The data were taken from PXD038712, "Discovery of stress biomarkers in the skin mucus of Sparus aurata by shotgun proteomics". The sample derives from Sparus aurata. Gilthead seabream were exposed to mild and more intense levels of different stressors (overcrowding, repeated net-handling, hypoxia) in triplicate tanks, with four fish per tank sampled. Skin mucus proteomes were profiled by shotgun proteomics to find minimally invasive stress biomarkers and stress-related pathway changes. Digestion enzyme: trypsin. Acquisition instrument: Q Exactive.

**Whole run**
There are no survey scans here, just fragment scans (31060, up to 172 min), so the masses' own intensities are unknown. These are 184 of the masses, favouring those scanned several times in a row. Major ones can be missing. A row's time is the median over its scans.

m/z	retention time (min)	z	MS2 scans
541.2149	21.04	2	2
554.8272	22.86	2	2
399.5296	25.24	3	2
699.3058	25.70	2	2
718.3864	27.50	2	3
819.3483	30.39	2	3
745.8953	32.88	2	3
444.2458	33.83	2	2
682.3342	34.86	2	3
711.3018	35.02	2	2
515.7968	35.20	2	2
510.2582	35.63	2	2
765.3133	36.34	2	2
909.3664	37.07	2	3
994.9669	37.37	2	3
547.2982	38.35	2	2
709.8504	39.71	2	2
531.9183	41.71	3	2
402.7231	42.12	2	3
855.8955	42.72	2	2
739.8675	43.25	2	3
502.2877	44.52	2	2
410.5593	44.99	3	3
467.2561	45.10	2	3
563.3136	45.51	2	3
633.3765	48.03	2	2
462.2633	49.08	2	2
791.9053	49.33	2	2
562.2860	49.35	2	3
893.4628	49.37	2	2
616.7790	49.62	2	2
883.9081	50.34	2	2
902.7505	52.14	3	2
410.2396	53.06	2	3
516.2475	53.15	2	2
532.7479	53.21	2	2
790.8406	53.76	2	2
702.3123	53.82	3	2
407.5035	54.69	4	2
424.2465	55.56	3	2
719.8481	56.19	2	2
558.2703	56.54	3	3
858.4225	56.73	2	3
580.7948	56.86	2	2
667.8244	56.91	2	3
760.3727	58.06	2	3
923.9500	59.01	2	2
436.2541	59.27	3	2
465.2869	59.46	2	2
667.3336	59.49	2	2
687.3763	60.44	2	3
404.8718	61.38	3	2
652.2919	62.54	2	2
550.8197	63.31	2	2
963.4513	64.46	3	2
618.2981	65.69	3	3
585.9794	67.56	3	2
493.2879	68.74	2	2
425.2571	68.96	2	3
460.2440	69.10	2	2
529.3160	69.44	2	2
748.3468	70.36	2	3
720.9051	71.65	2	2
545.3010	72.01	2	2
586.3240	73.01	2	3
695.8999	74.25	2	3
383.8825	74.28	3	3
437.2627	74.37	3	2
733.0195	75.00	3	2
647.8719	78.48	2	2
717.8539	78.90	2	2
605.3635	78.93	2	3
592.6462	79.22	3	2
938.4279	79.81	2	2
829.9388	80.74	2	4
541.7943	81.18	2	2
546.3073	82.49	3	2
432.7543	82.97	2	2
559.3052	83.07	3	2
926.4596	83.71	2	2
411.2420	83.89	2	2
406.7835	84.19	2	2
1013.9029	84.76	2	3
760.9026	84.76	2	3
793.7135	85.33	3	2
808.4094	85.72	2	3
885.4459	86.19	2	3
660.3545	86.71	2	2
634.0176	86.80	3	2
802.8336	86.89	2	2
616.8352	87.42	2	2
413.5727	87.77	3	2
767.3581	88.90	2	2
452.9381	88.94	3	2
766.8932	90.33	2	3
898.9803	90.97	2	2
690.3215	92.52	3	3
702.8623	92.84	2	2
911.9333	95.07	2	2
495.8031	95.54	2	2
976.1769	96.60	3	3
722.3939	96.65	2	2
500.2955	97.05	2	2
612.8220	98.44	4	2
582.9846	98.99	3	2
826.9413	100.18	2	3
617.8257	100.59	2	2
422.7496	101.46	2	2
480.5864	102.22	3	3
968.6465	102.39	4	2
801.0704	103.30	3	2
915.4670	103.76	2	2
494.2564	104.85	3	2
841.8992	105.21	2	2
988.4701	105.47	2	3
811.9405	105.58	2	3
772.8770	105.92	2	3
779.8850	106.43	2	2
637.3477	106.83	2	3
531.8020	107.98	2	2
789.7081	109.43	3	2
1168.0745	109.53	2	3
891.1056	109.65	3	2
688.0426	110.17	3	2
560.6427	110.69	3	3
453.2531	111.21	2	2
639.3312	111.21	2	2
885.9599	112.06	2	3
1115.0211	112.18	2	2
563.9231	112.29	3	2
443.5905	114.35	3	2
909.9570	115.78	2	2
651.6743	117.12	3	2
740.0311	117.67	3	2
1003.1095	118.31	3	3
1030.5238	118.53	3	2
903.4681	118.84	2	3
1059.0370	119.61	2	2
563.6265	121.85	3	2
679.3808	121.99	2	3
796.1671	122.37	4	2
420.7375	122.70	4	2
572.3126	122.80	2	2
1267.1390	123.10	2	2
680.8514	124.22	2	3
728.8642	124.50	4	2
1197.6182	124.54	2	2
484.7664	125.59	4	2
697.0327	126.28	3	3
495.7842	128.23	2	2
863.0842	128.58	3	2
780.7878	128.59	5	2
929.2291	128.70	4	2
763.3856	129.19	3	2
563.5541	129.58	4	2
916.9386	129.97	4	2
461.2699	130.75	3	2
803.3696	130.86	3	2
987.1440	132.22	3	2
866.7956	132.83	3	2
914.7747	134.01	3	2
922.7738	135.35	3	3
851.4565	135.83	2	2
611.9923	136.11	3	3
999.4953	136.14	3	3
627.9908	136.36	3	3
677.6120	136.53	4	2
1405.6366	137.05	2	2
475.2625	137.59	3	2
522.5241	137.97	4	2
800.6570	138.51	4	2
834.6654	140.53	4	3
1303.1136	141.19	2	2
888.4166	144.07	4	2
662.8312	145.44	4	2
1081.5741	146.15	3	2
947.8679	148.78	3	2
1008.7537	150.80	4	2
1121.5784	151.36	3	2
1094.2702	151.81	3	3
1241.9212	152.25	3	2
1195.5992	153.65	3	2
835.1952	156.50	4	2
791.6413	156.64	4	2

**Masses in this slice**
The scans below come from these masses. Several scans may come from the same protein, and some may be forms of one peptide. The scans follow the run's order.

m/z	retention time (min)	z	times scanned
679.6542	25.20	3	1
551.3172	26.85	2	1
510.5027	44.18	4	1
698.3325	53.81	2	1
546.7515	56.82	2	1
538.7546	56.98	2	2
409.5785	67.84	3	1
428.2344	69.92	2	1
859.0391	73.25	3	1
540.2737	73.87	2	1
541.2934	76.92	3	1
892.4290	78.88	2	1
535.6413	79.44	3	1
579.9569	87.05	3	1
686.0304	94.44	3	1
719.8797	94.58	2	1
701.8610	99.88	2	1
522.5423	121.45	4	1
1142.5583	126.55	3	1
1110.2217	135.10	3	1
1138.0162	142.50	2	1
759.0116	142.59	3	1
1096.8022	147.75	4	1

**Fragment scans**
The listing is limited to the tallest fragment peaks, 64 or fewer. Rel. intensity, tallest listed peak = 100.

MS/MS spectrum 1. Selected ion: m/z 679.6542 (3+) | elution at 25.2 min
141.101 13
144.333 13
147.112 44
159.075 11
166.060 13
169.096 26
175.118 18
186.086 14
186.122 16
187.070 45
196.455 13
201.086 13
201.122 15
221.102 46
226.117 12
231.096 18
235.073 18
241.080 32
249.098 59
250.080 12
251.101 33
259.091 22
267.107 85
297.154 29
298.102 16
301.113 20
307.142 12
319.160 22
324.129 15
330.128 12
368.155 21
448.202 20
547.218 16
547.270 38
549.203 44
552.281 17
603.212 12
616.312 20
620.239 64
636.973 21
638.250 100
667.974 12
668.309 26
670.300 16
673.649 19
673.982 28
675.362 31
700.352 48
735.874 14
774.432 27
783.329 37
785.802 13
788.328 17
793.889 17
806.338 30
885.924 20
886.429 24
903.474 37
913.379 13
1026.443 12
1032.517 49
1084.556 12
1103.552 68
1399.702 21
Peptide call: EHGQDAPAQAEEVKVEGDK
Confidence: 99%
Source protein: Heterogeneous nuclear ribonucleoprotein U like 1 (HNRNPUL1, A0A671XLI7)
Identified fragments: y1+ = 147.112 | y3+ = 319.160 | y4+ = 448.202 | y5+ = 547.270 | y6+ = 675.362 | y7+ = 774.432 | y8+ = 903.474 | y9+ = 1032.517 | y10+ = 1103.552 | y10++ = 552.281 | y11++ = 616.312 | y13+ = 1399.702 | y13++ = 700.352 | y14++ = 735.874 | y17++ = 885.924 | b2+ = 267.107 | b3+ = 324.129 | b6+ = 638.250 | b7++ = 368.155 | b8+ = 806.338 | b2-H2O+ = 249.098 | b5-H2O+ = 549.203 | b6-H2O+ = 620.239 | b8-H2O+ = 788.328 | parent-H2O+++ = 673.649 | parent-NH3+++ = 673.982 | int(AP-CO) = 141.101 | int(DA-CO) = 159.075 | int(AP) = 169.096 | int(GQ) = 186.086 | int(DA) = 187.070 | int(AE) = 201.086 | int(EE-CO) = 231.096 | int(EE-H2O) = 241.080 | int(EE) = 259.091 | int(PAQ) = 297.154 | int(GQD) = 301.113 | int(AEE) = 330.128 | y17++ 13C = 886.429

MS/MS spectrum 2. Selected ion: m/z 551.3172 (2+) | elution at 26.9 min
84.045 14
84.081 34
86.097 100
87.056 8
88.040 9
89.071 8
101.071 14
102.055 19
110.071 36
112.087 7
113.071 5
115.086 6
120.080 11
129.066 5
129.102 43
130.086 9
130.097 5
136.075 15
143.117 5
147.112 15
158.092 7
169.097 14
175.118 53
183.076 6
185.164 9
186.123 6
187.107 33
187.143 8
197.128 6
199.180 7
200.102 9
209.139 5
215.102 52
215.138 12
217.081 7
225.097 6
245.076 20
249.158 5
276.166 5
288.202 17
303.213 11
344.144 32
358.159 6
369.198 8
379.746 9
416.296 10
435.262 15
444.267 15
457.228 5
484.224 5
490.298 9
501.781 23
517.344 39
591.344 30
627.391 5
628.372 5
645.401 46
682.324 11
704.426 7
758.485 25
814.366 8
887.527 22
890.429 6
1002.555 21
Peptide call: VDELQTIKR
Confidence: 99%
Source protein: Heterogeneous nuclear ribonucleoprotein C (LOC115572462, A0A671WNG3)
Identified fragments: y1+ = 175.118 | y2+ = 303.213 | y3+ = 416.296 | y4+ = 517.344 | y5+ = 645.401 | y6+ = 758.485 | y6++ = 379.746 | y7+ = 887.527 | y7++ = 444.267 | y8+ = 1002.555 | y8++ = 501.781 | b2+ = 215.102 | b3+ = 344.144 | b4+ = 457.228 | y1-NH3+ = 158.092 | y5-H2O+ = 627.391 | y5-NH3+ = 628.372 | y7-H2O++ = 435.262 | a2+ = 187.107 | int(TI-CO) = 187.143 | int(TI-H2O) = 197.128 | int(TI) = 215.138 | int(DE-CO) = 217.081 | int(DE) = 245.076 | int(DEL) = 358.159 | Imm-E-H2O = 84.045 | Imm-K-NH3 = 84.081 | Imm-L/I = 86.097 | Imm-D = 88.040 | Imm-Q = 101.071 | Imm-E = 102.055 | Imm-R-NH3 = 112.087

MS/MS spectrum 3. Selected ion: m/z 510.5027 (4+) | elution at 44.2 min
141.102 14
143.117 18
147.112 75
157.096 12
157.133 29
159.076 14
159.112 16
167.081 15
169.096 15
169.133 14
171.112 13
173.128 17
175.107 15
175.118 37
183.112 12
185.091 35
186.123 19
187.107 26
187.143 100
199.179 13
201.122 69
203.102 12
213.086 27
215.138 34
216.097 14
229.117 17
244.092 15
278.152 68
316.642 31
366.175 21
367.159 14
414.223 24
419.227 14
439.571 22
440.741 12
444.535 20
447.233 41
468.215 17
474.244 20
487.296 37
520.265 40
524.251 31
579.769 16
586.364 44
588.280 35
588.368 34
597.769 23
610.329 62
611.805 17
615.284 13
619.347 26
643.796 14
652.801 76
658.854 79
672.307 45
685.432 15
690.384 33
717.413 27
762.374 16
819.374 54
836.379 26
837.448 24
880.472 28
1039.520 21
Peptide call: QTNEQGKDVPDHAVLEMK
Confidence: 90%
Source protein: Heterogeneous nuclear ribonucleoprotein U like 1 (HNRNPUL1, A0A671XLI7)
Identified fragments: y1+ = 147.112 | y2+ = 278.152 | y5+ = 619.347 | y6+ = 690.384 | y7++ = 414.223 | y9+ = 1039.520 | y9++ = 520.265 | b2-NH3+ = 213.086 | b11-H2O++ = 597.769

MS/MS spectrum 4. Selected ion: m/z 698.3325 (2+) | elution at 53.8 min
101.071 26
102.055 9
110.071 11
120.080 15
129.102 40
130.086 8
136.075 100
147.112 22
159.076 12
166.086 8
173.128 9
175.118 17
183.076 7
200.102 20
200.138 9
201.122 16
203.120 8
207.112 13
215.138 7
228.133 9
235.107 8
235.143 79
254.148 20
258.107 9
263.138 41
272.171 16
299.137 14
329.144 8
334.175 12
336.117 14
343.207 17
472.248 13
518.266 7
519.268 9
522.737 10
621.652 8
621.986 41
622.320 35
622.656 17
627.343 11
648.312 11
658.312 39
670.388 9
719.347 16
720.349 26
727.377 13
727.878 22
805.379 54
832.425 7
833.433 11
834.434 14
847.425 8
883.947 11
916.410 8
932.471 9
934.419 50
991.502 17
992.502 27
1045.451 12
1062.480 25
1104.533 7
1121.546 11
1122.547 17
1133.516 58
Peptide call: VYAQEFGEEAPR
Confidence: 99%
Source protein: Galactokinase (galk1, A0A671VEI1)
Identified fragments: y1+ = 175.118 | y2+ = 272.171 | y3+ = 343.207 | y4+ = 472.248 | y6+ = 658.312 | y7+ = 805.379 | y8+ = 934.419 | y9+ = 1062.480 | y10+ = 1133.516 | b2+ = 263.138 | b3+ = 334.175 | y8-H2O+ = 916.410 | y9-NH3+ = 1045.451 | y9-H2O++ = 522.737 | a2+ = 235.143 | int(AQ) = 200.102 | int(YA-CO) = 207.112 | int(YA) = 235.107 | int(QE) = 258.107 | int(AQE) = 329.144 | Imm-Q = 101.071 | Imm-E = 102.055 | Imm-F = 120.080 | Imm-Y = 136.075

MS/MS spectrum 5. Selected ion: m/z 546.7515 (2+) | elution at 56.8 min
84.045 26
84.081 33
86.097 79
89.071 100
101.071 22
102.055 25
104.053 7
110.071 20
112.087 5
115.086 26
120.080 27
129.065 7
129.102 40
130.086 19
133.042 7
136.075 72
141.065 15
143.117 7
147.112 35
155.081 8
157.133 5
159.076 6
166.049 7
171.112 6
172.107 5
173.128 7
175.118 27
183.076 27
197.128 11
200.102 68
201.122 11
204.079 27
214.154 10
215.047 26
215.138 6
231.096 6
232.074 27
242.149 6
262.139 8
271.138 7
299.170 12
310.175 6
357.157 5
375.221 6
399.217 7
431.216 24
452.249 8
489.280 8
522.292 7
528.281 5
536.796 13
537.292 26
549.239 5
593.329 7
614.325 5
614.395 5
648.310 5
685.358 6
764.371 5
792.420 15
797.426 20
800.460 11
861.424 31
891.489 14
Peptide call: AC[Carbamidomethyl]PM[Oxidation]QWGVK
Confidence: 99%
Source protein: aldose reductase (AKR1B1, A0A671YFB2)
Identified fragments: y1+ = 147.112 | y4+ = 489.280 | y6+ = 764.371 | y7+ = 861.424 | y7++ = 431.216 | b2+ = 232.074 | y1-H2O+ = 129.102 | y1-NH3+ = 130.086 | y7-CH4SO+ = 797.426 | y7-CH4SO++ = 399.217 | a2+ = 204.079 | Imm-Q-NH3 = 84.045 | Imm-K-NH3 = 84.081 | Imm-Q = 101.071 | Imm-M = 104.053 | Imm-C(cam) = 133.042
Likely interfering peptide: AQVAQAFLDK, 2+, precursor 545.80. Ions: b2+ = 200.102 | y2+ = 262.139 | b3+ = 299.170 | y3+ = 375.221 | y4+ = 522.292 | y5+ = 593.329 | y7+ = 792.420 | y8+ = 891.489

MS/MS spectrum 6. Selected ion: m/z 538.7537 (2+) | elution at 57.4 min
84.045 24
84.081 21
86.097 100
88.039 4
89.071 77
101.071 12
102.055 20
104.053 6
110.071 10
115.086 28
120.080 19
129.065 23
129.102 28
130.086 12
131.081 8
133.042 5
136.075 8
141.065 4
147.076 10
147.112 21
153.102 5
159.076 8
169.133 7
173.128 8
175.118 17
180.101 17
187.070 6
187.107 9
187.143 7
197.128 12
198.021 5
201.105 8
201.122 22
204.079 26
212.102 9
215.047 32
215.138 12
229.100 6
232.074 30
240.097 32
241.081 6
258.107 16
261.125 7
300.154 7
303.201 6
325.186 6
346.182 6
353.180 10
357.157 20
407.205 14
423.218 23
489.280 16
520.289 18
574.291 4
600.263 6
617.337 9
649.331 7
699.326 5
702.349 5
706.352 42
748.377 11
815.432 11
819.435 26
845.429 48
Compared with scan 5, this peptide measures about 16.00 Da lighter. The peaks in common include scan 5's b2+, y1+ and y4+. Moved by the same mass, divided by the ion's charge: scan 5's y6+ to 748.377, y7+ to 845.429, y7++ to 423.218.
Peptide call: AC[Carbamidomethyl]PMQWGVK
Confidence: 99%
Source protein: aldose reductase (AKR1B1, A0A671YFB2)
Identified fragments: y1+ = 147.112 | y3+ = 303.201 | y4+ = 489.280 | y5+ = 617.337 | y6+ = 748.377 | y7+ = 845.429 | y7++ = 423.218 | b2+ = 232.074 | y1-H2O+ = 129.102 | y1-NH3+ = 130.086 | a2+ = 204.079 | Imm-Q-NH3 = 84.045 | Imm-K-NH3 = 84.081 | Imm-Q = 101.071 | Imm-M = 104.053 | Imm-C(cam) = 133.042
Likely interfering peptide: EQLGEITMR, 2+, precursor 538.77. Ions: y1+ = 175.118 | b2+ = 258.107 | y3+ = 407.205 | y4+ = 520.289 | y5+ = 649.331 | y6+ = 706.352 | y7+ = 819.435

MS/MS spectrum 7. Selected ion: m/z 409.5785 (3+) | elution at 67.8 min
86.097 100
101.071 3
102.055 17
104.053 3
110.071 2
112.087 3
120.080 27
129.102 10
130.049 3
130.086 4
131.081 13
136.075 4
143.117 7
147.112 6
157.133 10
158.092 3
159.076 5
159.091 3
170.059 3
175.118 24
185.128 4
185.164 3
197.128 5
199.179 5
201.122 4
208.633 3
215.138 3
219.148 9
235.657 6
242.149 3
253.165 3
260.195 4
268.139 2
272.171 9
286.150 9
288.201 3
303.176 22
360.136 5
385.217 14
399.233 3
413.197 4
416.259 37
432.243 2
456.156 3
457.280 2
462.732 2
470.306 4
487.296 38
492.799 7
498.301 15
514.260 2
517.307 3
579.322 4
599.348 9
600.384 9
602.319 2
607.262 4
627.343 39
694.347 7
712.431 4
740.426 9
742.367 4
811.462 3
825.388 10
Peptide call: IRDLELALQR
Confidence: 99%
Source protein: Intermediate filament protein ON3-like (LOC115585627, A0A671YCQ4)
Identified fragments: y1+ = 175.118 | y2+ = 303.176 | y3+ = 416.259 | y3++ = 208.633 | y4+ = 487.296 | y5+ = 600.384 | b3+ = 385.217 | b4+ = 498.301 | b5+ = 627.343 | b6+ = 740.426 | b7+ = 811.462 | y1-NH3+ = 158.092 | y2-NH3+ = 286.150 | y3-NH3+ = 399.233 | b2-NH3+ = 253.165 | a4+ = 470.306 | a5+ = 599.348 | a6+ = 712.431 | int(LA-CO) = 157.133 | int(LA) = 185.128 | int(LQ) = 242.149 | int(RDLE) = 514.260 | Imm-L/I = 86.097 | Imm-Q = 101.071 | Imm-E = 102.055 | Imm-R-NH3 = 112.087

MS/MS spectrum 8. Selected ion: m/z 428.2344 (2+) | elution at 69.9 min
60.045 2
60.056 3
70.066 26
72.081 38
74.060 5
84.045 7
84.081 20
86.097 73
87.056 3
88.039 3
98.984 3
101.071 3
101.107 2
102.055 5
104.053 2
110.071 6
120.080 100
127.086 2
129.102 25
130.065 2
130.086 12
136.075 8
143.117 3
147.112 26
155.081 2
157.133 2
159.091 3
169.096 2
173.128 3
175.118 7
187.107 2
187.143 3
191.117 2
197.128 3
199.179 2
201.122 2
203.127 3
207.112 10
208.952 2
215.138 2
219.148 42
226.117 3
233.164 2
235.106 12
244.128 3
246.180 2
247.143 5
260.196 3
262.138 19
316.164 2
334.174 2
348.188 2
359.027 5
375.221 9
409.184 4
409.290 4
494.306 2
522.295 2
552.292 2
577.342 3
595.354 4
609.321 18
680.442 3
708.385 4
Peptide call: FVSFIDK
Confidence: 99%
Source protein: Intermediate filament protein ON3-like (LOC115585627, A0A671YCQ4)
Identified fragments: y1+ = 147.112 | y2+ = 262.138 | y3+ = 375.221 | y5+ = 609.321 | y6+ = 708.385 | b2+ = 247.143 | b3+ = 334.174 | y1-H2O+ = 129.102 | y1-NH3+ = 130.086 | y2-H2O+ = 244.128 | b3-H2O+ = 316.164 | a2+ = 219.148 | int(VS-H2O) = 169.096 | int(VS) = 187.107 | int(SF-CO) = 207.112 | int(SF) = 235.106 | int(SFI) = 348.188 | Imm-S = 60.045 | Imm-V = 72.081 | Imm-K-NH3 = 84.081 | Imm-L/I = 86.097 | Imm-D = 88.039 | Imm-K = 101.107 | Imm-F = 120.080

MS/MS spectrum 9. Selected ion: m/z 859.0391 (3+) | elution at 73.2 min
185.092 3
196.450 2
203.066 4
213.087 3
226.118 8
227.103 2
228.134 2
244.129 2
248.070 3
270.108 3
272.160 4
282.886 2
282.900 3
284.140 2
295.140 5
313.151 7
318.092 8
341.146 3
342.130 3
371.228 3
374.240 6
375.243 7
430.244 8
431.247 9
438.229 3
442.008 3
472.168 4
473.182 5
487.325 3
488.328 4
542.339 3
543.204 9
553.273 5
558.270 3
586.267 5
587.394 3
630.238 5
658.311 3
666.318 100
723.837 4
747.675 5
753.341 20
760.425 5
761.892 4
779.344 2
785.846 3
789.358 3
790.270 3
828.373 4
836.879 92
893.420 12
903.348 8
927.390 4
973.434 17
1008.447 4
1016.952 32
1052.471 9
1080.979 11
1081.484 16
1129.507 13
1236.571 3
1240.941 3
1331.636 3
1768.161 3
Peptide call: SDDPGASC[Carbamidomethyl]IPEDPETEDRNAPFR
Confidence: 99%
Source protein: WD repeat-containing protein 44 (WDR44, A0A671YKR7)
Identified fragments: y6+ = 760.425 | y7++ = 438.229 | y9++ = 553.273 | y11+ = 1331.636 | y11++ = 666.318 | y12++ = 723.837 | y14++ = 836.879 | y15++ = 893.420 | y16++ = 973.434 | y17++ = 1016.952 | y18++ = 1052.471 | y19++ = 1080.979 | y20++ = 1129.507 | y20+++ = 753.341 | b2+ = 203.066 | b3+ = 318.092 | b5+ = 472.168 | b6+ = 543.204 | b7+ = 630.238 | b8+ = 790.270 | b9+ = 903.348 | y13-H2O++ = 779.344 | y14-NH3++ = 828.373 | y17-NH3++ = 1008.447 | int(DP-CO) = 185.092 | int(DP) = 213.087 | int(PGA) = 226.118 | int(PE) = 227.103 | int(SC[Carbamidomethyl]) = 248.070 | int(DPG) = 270.108 | int(PGAS) = 313.151 | int(DPGA) = 341.146 | int(PED) = 342.130 | int(PGASC[Carbamidomethyl]) = 473.182 | int(PGASC[Carbamidomethyl]I) = 586.267 | y19++ 13C = 1081.484

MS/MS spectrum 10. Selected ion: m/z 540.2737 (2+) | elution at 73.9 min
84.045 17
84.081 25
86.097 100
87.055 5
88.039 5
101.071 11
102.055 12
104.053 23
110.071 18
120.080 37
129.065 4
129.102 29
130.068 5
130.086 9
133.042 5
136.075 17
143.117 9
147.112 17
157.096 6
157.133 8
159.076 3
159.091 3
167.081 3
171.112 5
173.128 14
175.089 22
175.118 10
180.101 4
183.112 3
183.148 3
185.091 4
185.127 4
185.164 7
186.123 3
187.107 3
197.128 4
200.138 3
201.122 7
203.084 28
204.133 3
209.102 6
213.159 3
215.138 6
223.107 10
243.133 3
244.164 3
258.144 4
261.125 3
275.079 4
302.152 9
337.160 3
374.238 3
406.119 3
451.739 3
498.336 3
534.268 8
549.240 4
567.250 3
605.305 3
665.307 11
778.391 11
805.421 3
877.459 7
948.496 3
Peptide call: MAVLMC[Carbamidomethyl]NLK
Confidence: 99%
Source protein: Aminoacyl tRNA synthetase complex interacting multifunctional protein 1a (AIMP1, A0A671WZG6)
Identified fragments: y1+ = 147.112 | y3+ = 374.238 | y4+ = 534.268 | y5+ = 665.307 | y6+ = 778.391 | y7+ = 877.459 | y8+ = 948.496 | b2+ = 203.084 | b3+ = 302.152 | y1-H2O+ = 129.102 | y1-NH3+ = 130.086 | a2+ = 175.089 | int(AV-CO) = 143.117 | int(AV) = 171.112 | int(VL-CO) = 185.164 | int(VL) = 213.159 | int(C[Carbamidomethyl]N) = 275.079 | int(MC[Carbamidomethyl]N) = 406.119 | Imm-K-NH3 = 84.081 | Imm-L/I = 86.097 | Imm-N = 87.055 | Imm-M = 104.053 | Imm-C(cam) = 133.042

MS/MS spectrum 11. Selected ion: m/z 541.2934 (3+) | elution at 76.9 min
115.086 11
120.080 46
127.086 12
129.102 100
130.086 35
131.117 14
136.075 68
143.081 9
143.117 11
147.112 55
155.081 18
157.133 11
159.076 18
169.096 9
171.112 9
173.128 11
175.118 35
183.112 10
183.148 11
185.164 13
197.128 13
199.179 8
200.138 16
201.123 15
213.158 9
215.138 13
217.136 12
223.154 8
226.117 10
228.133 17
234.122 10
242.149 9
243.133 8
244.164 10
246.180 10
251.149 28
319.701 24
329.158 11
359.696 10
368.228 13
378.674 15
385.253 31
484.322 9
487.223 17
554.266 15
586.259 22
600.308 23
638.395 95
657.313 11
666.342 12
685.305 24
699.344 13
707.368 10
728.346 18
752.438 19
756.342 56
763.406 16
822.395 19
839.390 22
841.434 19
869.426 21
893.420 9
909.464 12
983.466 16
Peptide call: DGRPGAMALNPGVPIR with an M+1 precursor
Confidence: 90%
Identified fragments: y1+ = 175.118 | y3+ = 385.253 | y4+ = 484.322 | y6+ = 638.395 | y6++ = 319.701 | y7+ = 752.438 | b3+ = 329.158 | b6+ = 554.266 | b7+ = 685.305 | b8+ = 756.342 | b8++ = 378.674 | b9+ = 869.426 | b10+ = 983.466 | y3-NH3+ = 368.228 | a7+ = 657.313 | a8+ = 728.346 | a9+ = 841.434 | int(PGA) = 226.117
Likely interfering peptide: LHYGDLTDSTC[Carbamidomethyl]LVK, 3+, precursor 541.27. Ions: y1+ = 147.112 | y2+ = 246.180 | b2+ = 251.149 | b5+ = 586.259 | b6+ = 699.344 | y6+ = 707.368 | y7+ = 822.395

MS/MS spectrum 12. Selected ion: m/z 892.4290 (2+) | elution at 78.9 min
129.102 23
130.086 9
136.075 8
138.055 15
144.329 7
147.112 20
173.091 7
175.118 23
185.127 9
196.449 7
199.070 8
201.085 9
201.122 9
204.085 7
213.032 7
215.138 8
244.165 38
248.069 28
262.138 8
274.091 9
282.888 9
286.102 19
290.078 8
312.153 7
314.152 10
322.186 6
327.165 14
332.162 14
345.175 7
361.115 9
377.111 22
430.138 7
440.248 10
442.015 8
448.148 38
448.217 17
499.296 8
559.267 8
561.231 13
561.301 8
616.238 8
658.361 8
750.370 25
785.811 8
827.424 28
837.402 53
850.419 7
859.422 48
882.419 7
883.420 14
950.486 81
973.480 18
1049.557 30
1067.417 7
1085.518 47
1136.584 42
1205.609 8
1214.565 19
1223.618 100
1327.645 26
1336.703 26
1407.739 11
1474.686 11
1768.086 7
Peptide call: SC[Carbamidomethyl]EALSSVLSSQSSSVR
Confidence: 99%
Source protein: B30.2/SPRY domain-containing protein (LOC115577016, A0A671YWH1)
Identified fragments: y1+ = 175.118 | y7+ = 750.370 | y8+ = 837.402 | y9+ = 950.486 | y10+ = 1049.557 | y11+ = 1136.584 | y12+ = 1223.618 | y13+ = 1336.703 | y14+ = 1407.739 | b2+ = 248.069 | b3+ = 377.111 | b4+ = 448.148 | b5+ = 561.231 | y12-H2O+ = 1205.609 | b4-H2O+ = 430.138 | parent-H2O++ = 883.420 | int(AL) = 185.127 | int(EA) = 201.085 | int(LS) = 201.122 | int(C[Carbamidomethyl]E) = 290.078 | int(C[Carbamidomethyl]EA) = 361.115
Likely interfering peptide: ATATIIEPTGESDNPLR, 2+, precursor 892.96. Ions: b2+ = 173.091 | b4+ = 345.175 | y4+ = 499.296 | y10+ = 1085.518 | y11+ = 1214.565 | y12+ = 1327.645

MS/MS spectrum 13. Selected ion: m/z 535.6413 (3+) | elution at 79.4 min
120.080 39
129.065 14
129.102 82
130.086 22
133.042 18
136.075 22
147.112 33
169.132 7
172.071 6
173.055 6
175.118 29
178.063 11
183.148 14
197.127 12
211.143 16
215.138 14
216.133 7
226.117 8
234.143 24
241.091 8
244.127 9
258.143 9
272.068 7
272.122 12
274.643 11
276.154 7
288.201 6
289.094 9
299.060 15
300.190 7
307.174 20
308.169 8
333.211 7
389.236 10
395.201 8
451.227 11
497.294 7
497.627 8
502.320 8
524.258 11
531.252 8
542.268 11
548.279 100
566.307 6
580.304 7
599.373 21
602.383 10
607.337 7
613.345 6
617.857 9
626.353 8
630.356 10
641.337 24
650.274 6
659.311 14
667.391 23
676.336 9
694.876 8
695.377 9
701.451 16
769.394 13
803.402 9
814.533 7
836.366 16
Peptide call: DGVVKREDLFIVSK
Confidence: 90%
Source protein: aldose reductase (AKR1B1, A0A671YFB2)
Identified fragments: y1+ = 147.112 | y2+ = 234.143 | y3+ = 333.211 | y10++ = 617.857 | y11++ = 667.391 | y13+++ = 497.294 | b2+ = 173.055 | b3+ = 272.122 | b10++ = 580.304 | y1-H2O+ = 129.102 | y1-NH3+ = 130.086 | y2-H2O+ = 216.133 | y4-NH3++ = 215.138 | a3+ = 244.127 | int(IVS) = 300.190 | Imm-F = 120.080 | y13+++ 13C = 497.627

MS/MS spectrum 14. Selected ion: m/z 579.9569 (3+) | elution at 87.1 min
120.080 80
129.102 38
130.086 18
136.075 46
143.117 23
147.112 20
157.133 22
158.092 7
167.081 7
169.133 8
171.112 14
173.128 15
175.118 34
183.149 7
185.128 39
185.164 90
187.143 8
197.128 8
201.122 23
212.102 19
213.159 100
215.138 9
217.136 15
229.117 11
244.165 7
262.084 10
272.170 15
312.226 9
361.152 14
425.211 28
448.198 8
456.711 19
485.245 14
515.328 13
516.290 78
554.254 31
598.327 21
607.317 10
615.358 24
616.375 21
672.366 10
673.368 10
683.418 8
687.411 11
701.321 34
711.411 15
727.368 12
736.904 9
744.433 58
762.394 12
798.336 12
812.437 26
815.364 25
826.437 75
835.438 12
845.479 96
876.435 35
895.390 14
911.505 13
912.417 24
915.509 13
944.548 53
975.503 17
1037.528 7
Peptide call: VNRDLLDPNFESYR
Confidence: 99%
Source protein: NudC domain-containing protein 1 (NUDCD1, A0A671YSI4)
Identified fragments: y1+ = 175.118 | y3+ = 425.211 | y4+ = 554.254 | y5+ = 701.321 | y6+ = 815.364 | y7+ = 912.417 | y7++ = 456.711 | b4+ = 485.245 | b5+ = 598.327 | b6+ = 711.411 | b7+ = 826.437 | b9+ = 1037.528 | y1-NH3+ = 158.092 | y6-NH3+ = 798.336 | y7-NH3+ = 895.390 | y7-NH3++ = 448.198 | a6+ = 683.418 | Imm-F = 120.080 | Imm-Y = 136.075

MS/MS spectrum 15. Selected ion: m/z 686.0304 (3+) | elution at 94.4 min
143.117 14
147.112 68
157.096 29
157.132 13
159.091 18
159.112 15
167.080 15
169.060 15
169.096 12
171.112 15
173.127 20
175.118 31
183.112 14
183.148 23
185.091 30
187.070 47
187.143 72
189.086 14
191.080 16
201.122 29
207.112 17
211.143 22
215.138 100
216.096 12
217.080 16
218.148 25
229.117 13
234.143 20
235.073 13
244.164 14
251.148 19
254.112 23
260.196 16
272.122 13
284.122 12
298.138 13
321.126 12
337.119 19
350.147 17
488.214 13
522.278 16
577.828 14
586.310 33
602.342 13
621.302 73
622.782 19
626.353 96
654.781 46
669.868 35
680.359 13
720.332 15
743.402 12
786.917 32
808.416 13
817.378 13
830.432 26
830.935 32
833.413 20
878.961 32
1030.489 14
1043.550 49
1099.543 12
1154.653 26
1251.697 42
Peptide call: EGLPSSFSPPSLERPQSLK
Confidence: 99%
Source protein: Receptor-interacting serine/threonine-protein kinase 2 (RIPK2, A0A671WQ05)
Identified fragments: y1+ = 147.112 | y2+ = 260.196 | y10+ = 1154.653 | y10++ = 577.828 | y11+ = 1251.697 | y11++ = 626.353 | y12++ = 669.868 | y13++ = 743.402 | y14++ = 786.917 | y15++ = 830.432 | y16++ = 878.961 | y16+++ = 586.310 | b2+ = 187.070 | b2-H2O+ = 169.060 | int(PSS-H2O) = 254.112 | int(PSS) = 272.122 | y15++ 13C = 830.935

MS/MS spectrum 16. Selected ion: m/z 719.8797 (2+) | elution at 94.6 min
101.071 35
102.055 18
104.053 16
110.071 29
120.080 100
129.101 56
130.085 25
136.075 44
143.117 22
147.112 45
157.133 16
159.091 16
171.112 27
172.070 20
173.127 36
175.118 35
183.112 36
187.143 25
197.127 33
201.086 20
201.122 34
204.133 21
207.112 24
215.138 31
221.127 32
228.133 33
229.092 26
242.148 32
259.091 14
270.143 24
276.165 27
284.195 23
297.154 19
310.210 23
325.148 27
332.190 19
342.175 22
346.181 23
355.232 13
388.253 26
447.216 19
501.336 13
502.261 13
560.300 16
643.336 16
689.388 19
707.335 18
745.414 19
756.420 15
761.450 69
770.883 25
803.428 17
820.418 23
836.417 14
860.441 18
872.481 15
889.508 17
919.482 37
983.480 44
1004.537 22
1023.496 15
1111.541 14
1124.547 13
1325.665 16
Peptide call: ISSFDQPYIGAIK
Confidence: 99%
Source protein: Guanine nucleotide-binding protein subunit alpha (LOC115591176, A0A671VHW3)
Identified fragments: y1+ = 147.112 | y4+ = 388.253 | y5+ = 501.336 | y7+ = 761.450 | y8+ = 889.508 | y9+ = 1004.537 | y12+ = 1325.665 | b2+ = 201.122 | y1-H2O+ = 129.101 | y1-NH3+ = 130.085 | y8-NH3+ = 872.481 | b2-H2O+ = 183.112 | b3-H2O+ = 270.143 | a2+ = 173.127 | int(IGA) = 242.148 | int(IGAI) = 355.232 | int(QPYI) = 502.261 | Imm-Q = 101.071 | Imm-F = 120.080 | Imm-Y = 136.075

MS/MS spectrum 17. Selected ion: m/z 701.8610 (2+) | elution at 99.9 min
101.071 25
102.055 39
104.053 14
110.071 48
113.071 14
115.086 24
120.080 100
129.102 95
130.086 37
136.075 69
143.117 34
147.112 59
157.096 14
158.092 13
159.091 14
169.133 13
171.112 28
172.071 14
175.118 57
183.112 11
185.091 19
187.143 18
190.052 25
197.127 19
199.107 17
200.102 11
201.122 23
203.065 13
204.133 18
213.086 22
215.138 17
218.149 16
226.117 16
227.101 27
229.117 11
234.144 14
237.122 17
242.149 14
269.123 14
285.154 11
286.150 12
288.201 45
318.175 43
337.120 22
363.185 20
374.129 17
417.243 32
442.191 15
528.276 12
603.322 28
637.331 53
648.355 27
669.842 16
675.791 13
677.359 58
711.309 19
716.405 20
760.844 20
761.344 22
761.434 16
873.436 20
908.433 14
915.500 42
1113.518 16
Peptide call: SDNGLAQLWVNGK with an M+1 precursor
Confidence: 99%
Source protein: Pentraxin family member (LOC115566838, A0A671WZA6)
Identified fragments: y1+ = 147.112 | y2+ = 204.133 | y3+ = 318.175 | y4+ = 417.243 | y5+ = 603.322 | y6+ = 716.405 | y8+ = 915.500 | b2+ = 203.065 | b4+ = 374.129 | y1-H2O+ = 129.102 | y1-NH3+ = 130.086 | Imm-Q = 101.071 | Imm-W = 159.091

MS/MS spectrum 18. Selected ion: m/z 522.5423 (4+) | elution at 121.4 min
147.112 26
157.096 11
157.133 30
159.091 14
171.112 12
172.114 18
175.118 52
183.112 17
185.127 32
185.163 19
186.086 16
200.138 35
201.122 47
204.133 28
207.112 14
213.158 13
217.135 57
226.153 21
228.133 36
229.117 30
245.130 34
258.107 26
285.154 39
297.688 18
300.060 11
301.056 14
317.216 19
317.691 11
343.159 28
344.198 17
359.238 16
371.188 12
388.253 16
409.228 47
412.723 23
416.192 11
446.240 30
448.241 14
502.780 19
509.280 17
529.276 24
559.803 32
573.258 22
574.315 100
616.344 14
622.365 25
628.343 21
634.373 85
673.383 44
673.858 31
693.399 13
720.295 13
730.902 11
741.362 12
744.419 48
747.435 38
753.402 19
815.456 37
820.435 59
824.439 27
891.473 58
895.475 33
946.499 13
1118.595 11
Peptide call: MIVGQVLDINLAGEPKPHR
Confidence: 99%
Source protein: Heterogeneous nuclear ribonucleoprotein C (LOC115572462, A0A671WNG3)
Identified fragments: y1+ = 175.118 | y3+ = 409.228 | y5+ = 634.373 | y5++ = 317.691 | y7+ = 820.435 | y8+ = 891.473 | y8++ = 446.240 | y9++ = 502.780 | y10+ = 1118.595 | y10++ = 559.803 | y11++ = 616.344 | y12++ = 673.858 | b2+ = 245.130 | b3+ = 344.198 | b5+ = 529.276 | b6+ = 628.343 | a2+ = 217.135 | int(AGE) = 258.107 | int(VGQ) = 285.154 | int(DIN) = 343.159 | int(LAGE) = 371.188
Likely interfering peptide: KHGSVIMAAVGEAIGK, 3+, precursor 523.29. Ions: y1+ = 147.112 | y2+ = 204.133 | y3+ = 317.216 | y4+ = 388.253 | b5+ = 509.280 | y6+ = 574.315 | b6+ = 622.365 | y7+ = 673.383 | y8+ = 744.419 | b7+ = 753.402 | y9+ = 815.456 | b8+ = 824.439 | b9+ = 895.475 | y10+ = 946.499

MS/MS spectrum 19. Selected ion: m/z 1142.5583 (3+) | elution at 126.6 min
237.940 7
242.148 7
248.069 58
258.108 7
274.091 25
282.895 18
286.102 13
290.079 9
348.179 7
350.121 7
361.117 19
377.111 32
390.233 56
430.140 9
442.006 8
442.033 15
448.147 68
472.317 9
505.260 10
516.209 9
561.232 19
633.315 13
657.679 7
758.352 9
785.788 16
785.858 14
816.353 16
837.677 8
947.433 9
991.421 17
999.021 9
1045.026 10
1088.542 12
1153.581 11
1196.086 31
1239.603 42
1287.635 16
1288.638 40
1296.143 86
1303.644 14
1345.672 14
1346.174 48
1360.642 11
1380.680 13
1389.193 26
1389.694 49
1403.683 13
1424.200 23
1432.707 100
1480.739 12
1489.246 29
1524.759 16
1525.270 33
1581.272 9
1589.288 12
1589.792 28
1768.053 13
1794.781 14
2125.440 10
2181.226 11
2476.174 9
Peptide call: SC[Carbamidomethyl]EALSSVLSSQSSSLRELDLSNNNLQDSGVK with an M+1 precursor
Confidence: 85%
Alternatives: something unlisted [15%]
Source protein: a variant or close relative of NACHT domain-containing protein (A0A671WF72)
Identified fragments: y4+ = 390.233 | y5+ = 505.260 | y6+ = 633.315 | y12+ = 1288.638 | y13+ = 1403.683 | y19++ = 1045.026 | y22++ = 1196.086 | y23++ = 1239.603 | y24++ = 1296.143 | y25++ = 1345.672 | y26++ = 1389.193 | y27++ = 1432.707 | y28++ = 1489.246 | y29++ = 1524.759 | y30++ = 1589.288 | b2+ = 248.069 | b3+ = 377.111 | b4+ = 448.147 | b5+ = 561.232 | y24-NH3++ = 1287.635 | y26-NH3++ = 1380.680 | y27-NH3++ = 1424.200 | y28-NH3++ = 1480.739 | b4-H2O+ = 430.140 | b8-H2O+ = 816.353 | int(LQ) = 242.148 | int(C[Carbamidomethyl]E) = 290.079 | int(C[Carbamidomethyl]EA) = 361.117 | y25++ 13C = 1346.174 | y26++ 13C = 1389.694 | y29++ 13C = 1525.270 | y30++ 13C = 1589.792

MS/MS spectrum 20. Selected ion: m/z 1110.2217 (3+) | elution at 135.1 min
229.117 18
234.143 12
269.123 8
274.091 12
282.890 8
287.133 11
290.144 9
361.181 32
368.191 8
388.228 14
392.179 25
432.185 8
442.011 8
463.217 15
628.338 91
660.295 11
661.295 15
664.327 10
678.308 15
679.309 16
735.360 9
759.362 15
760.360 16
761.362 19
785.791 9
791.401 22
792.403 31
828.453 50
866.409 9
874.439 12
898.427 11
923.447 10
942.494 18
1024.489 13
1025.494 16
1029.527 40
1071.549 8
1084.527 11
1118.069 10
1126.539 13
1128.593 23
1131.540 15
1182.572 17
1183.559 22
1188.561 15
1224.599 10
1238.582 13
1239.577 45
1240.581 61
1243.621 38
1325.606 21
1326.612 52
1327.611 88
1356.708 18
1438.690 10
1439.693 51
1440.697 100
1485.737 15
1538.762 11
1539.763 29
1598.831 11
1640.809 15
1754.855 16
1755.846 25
Peptide call: SKPQNLNDAYGPPSNFLEIDVSNPETIGVGR
Confidence: 90%
Source protein: Sorting nexin 3 (SNX3, A0A671V4H4)
Identified fragments: y4+ = 388.228 | y8+ = 828.453 | y9+ = 942.494 | y10+ = 1029.527 | y11+ = 1128.593 | y12+ = 1243.621 | y13+ = 1356.708 | y14+ = 1485.737 | y15+ = 1598.831 | b10+ = 1131.540 | b11+ = 1188.561 | y15-NH3++ = 791.401

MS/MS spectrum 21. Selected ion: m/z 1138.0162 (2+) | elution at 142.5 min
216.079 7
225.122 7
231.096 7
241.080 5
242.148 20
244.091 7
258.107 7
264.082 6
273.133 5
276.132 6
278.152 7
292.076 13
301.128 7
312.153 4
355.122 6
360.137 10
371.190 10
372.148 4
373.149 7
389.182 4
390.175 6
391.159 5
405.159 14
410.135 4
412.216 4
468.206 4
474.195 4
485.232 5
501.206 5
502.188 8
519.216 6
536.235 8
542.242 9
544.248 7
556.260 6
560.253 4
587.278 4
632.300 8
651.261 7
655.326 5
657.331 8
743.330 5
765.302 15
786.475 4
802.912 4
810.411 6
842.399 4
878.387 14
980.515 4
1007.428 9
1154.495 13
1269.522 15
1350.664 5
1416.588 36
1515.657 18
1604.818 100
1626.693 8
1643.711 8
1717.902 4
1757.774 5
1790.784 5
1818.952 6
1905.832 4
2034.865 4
Peptide call: IQENFQVFDFELNDEEMK
Confidence: 99%
Source protein: aldose reductase (AKR1B1, A0A671YFB2)
Identified fragments: y2+ = 278.152 | y4+ = 536.235 | y5+ = 651.261 | y6+ = 765.302 | y7+ = 878.387 | y8+ = 1007.428 | y9+ = 1154.495 | y10+ = 1269.522 | y11+ = 1416.588 | y12+ = 1515.657 | y13+ = 1643.711 | y14+ = 1790.784 | b2+ = 242.148 | b3+ = 371.190 | b4+ = 485.232 | b5+ = 632.300 | y3-H2O+ = 389.182 | y13-NH3+ = 1626.693 | b2-NH3+ = 225.122 | b4-NH3+ = 468.206 | b6-NH3+ = 743.330 | b7-NH3+ = 842.399 | int(EN) = 244.091 | int(QE) = 258.107 | int(FQ) = 276.132 | int(QEN) = 372.148 | int(ENF-H2O) = 373.149 | int(NFQ) = 390.175 | int(ENF) = 391.159 | int(QENF) = 519.216

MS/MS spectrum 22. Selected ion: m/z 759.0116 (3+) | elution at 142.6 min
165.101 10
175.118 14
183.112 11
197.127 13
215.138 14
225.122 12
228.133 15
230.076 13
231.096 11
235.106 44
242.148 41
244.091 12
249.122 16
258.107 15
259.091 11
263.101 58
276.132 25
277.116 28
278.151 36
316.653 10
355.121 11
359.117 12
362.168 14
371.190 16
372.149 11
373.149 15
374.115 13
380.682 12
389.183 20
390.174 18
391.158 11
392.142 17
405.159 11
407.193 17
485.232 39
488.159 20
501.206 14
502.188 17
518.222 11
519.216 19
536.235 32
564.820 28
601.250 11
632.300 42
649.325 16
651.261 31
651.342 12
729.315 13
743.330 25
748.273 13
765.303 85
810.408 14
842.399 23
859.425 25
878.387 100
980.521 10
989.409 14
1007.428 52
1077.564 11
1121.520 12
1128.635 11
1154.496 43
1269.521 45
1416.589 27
The same neutral mass as scan 21, in a different charge state and at about the same time. Recurring here: scan 21's y4+, y5+, y6+, y7+, y8+, y9+, y10+ and y11+.
Peptide call: IQENFQVFDFELNDEEMK
Confidence: 99%
Source protein: aldose reductase (AKR1B1, A0A671YFB2)
Identified fragments: y2+ = 278.151 | y3+ = 407.193 | y4+ = 536.235 | y5+ = 651.261 | y6+ = 765.303 | y7+ = 878.387 | y8+ = 1007.428 | y9+ = 1154.496 | y10+ = 1269.521 | y11+ = 1416.589 | b2+ = 242.148 | b3+ = 371.190 | b4+ = 485.232 | b5+ = 632.300 | b7+ = 859.425 | b9+ = 1121.520 | y3-H2O+ = 389.183 | y4-H2O+ = 518.222 | y6-NH3+ = 748.273 | y8-H2O+ = 989.409 | b2-NH3+ = 225.122 | b6-NH3+ = 743.330 | b7-NH3+ = 842.399 | int(QV) = 228.133 | int(ND) = 230.076 | int(EE-CO) = 231.096 | int(FD-CO) = 235.106 | int(EN) = 244.091 | int(FE-CO) = 249.122 | int(QE) = 258.107 | int(EE) = 259.091 | int(FD) = 263.101 | int(FQ) = 276.132 | int(FE) = 277.116 | int(NDE) = 359.117 | int(VFD) = 362.168 | int(QEN) = 372.149 | int(ENF-H2O) = 373.149 | int(DEE) = 374.115 | int(NFQ) = 390.174 | int(ENF) = 391.158 | int(DFE) = 392.142 | int(NDEE) = 488.159 | int(QENF) = 519.216

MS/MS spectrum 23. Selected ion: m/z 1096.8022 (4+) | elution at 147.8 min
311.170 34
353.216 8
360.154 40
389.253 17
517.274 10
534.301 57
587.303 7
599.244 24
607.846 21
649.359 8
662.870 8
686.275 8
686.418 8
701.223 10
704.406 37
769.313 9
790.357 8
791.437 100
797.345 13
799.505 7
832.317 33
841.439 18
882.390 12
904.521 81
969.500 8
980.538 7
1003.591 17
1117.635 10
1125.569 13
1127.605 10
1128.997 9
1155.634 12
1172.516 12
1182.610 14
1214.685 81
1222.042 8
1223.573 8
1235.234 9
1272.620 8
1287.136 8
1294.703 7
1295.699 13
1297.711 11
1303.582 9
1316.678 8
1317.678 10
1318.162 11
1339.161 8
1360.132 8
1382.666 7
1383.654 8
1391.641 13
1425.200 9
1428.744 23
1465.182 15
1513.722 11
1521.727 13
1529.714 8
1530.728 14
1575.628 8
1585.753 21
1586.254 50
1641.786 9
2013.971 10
Peptide call: unidentified

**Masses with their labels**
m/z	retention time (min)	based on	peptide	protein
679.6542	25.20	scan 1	EHGQDAPAQAEEVKVEGDK	HNRNPUL1
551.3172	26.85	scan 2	VDELQTIKR	Heterogeneous nuclear ribonucleoprotein C (A0A671WNG3)
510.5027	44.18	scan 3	QTNEQGKDVPDHAVLEMK	HNRNPUL1
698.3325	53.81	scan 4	VYAQEFGEEAPR	galk1
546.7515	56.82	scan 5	AC[Carbamidomethyl]PM[Oxidation]QWGVK	AKR1B1
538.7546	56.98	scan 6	AC[Carbamidomethyl]PMQWGVK	AKR1B1
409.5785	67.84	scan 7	IRDLELALQR	Intermediate filament protein ON3-like (A0A671YCQ4)
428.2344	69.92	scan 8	FVSFIDK	Intermediate filament protein ON3-like (A0A671YCQ4)
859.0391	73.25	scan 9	SDDPGASC[Carbamidomethyl]IPEDPETEDRNAPFR	WDR44
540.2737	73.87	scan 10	MAVLMC[Carbamidomethyl]NLK	AIMP1
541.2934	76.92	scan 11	DGRPGAMALNPGVPIR with an M+1 precursor	-
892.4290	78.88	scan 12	SC[Carbamidomethyl]EALSSVLSSQSSSVR	B30.2/SPRY domain-containing protein (A0A671YWH1)
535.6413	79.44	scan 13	DGVVKREDLFIVSK	AKR1B1
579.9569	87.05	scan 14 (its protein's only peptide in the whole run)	VNRDLLDPNFESYR	NUDCD1 (rests on one peptide)
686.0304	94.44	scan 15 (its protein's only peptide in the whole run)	EGLPSSFSPPSLERPQSLK	RIPK2 (rests on one peptide)
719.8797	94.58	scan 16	ISSFDQPYIGAIK	Guanine nucleotide-binding protein subunit alpha (A0A671VHW3)
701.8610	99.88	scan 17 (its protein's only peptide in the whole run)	SDNGLAQLWVNGK with an M+1 precursor	Pentraxin family member (A0A671WZA6) (rests on one peptide)
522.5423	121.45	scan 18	MIVGQVLDINLAGEPKPHR	Heterogeneous nuclear ribonucleoprotein C (A0A671WNG3)
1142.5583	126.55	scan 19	SC[Carbamidomethyl]EALSSVLSSQSSSLRELDLSNNNLQDSGVK with an M+1 precursor	a variant or close relative of NACHT domain-containing protein (A0A671WF72)
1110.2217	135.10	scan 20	SKPQNLNDAYGPPSNFLEIDVSNPETIGVGR	SNX3
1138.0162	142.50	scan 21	IQENFQVFDFELNDEEMK	AKR1B1
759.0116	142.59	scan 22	IQENFQVFDFELNDEEMK	AKR1B1
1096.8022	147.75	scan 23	unknown	-

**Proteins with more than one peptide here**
- Scans 1 and 3: 2 peptides of Heterogeneous nuclear ribonucleoprotein U like 1 (HNRNPUL1, A0A671XLI7). These scans cover residues 214-232 and 613-630 of its 887 residues.
- Scans 2 and 18: 2 peptides of Heterogeneous nuclear ribonucleoprotein C (LOC115572462, A0A671WNG3). These scans cover residues 85-103 and 192-200 of its 327 residues.
- Scans 5, 6, 13, 21 and 22: 3 peptides of aldose reductase (AKR1B1, A0A671YFB2). These scans cover residues 81-94, 286-303 and 314-322 of its 332 residues.
- Scans 7 and 8: 2 peptides of Intermediate filament protein ON3-like (LOC115585627, A0A671YCQ4). These scans cover residues 82-88 and 333-342 of its 424 residues.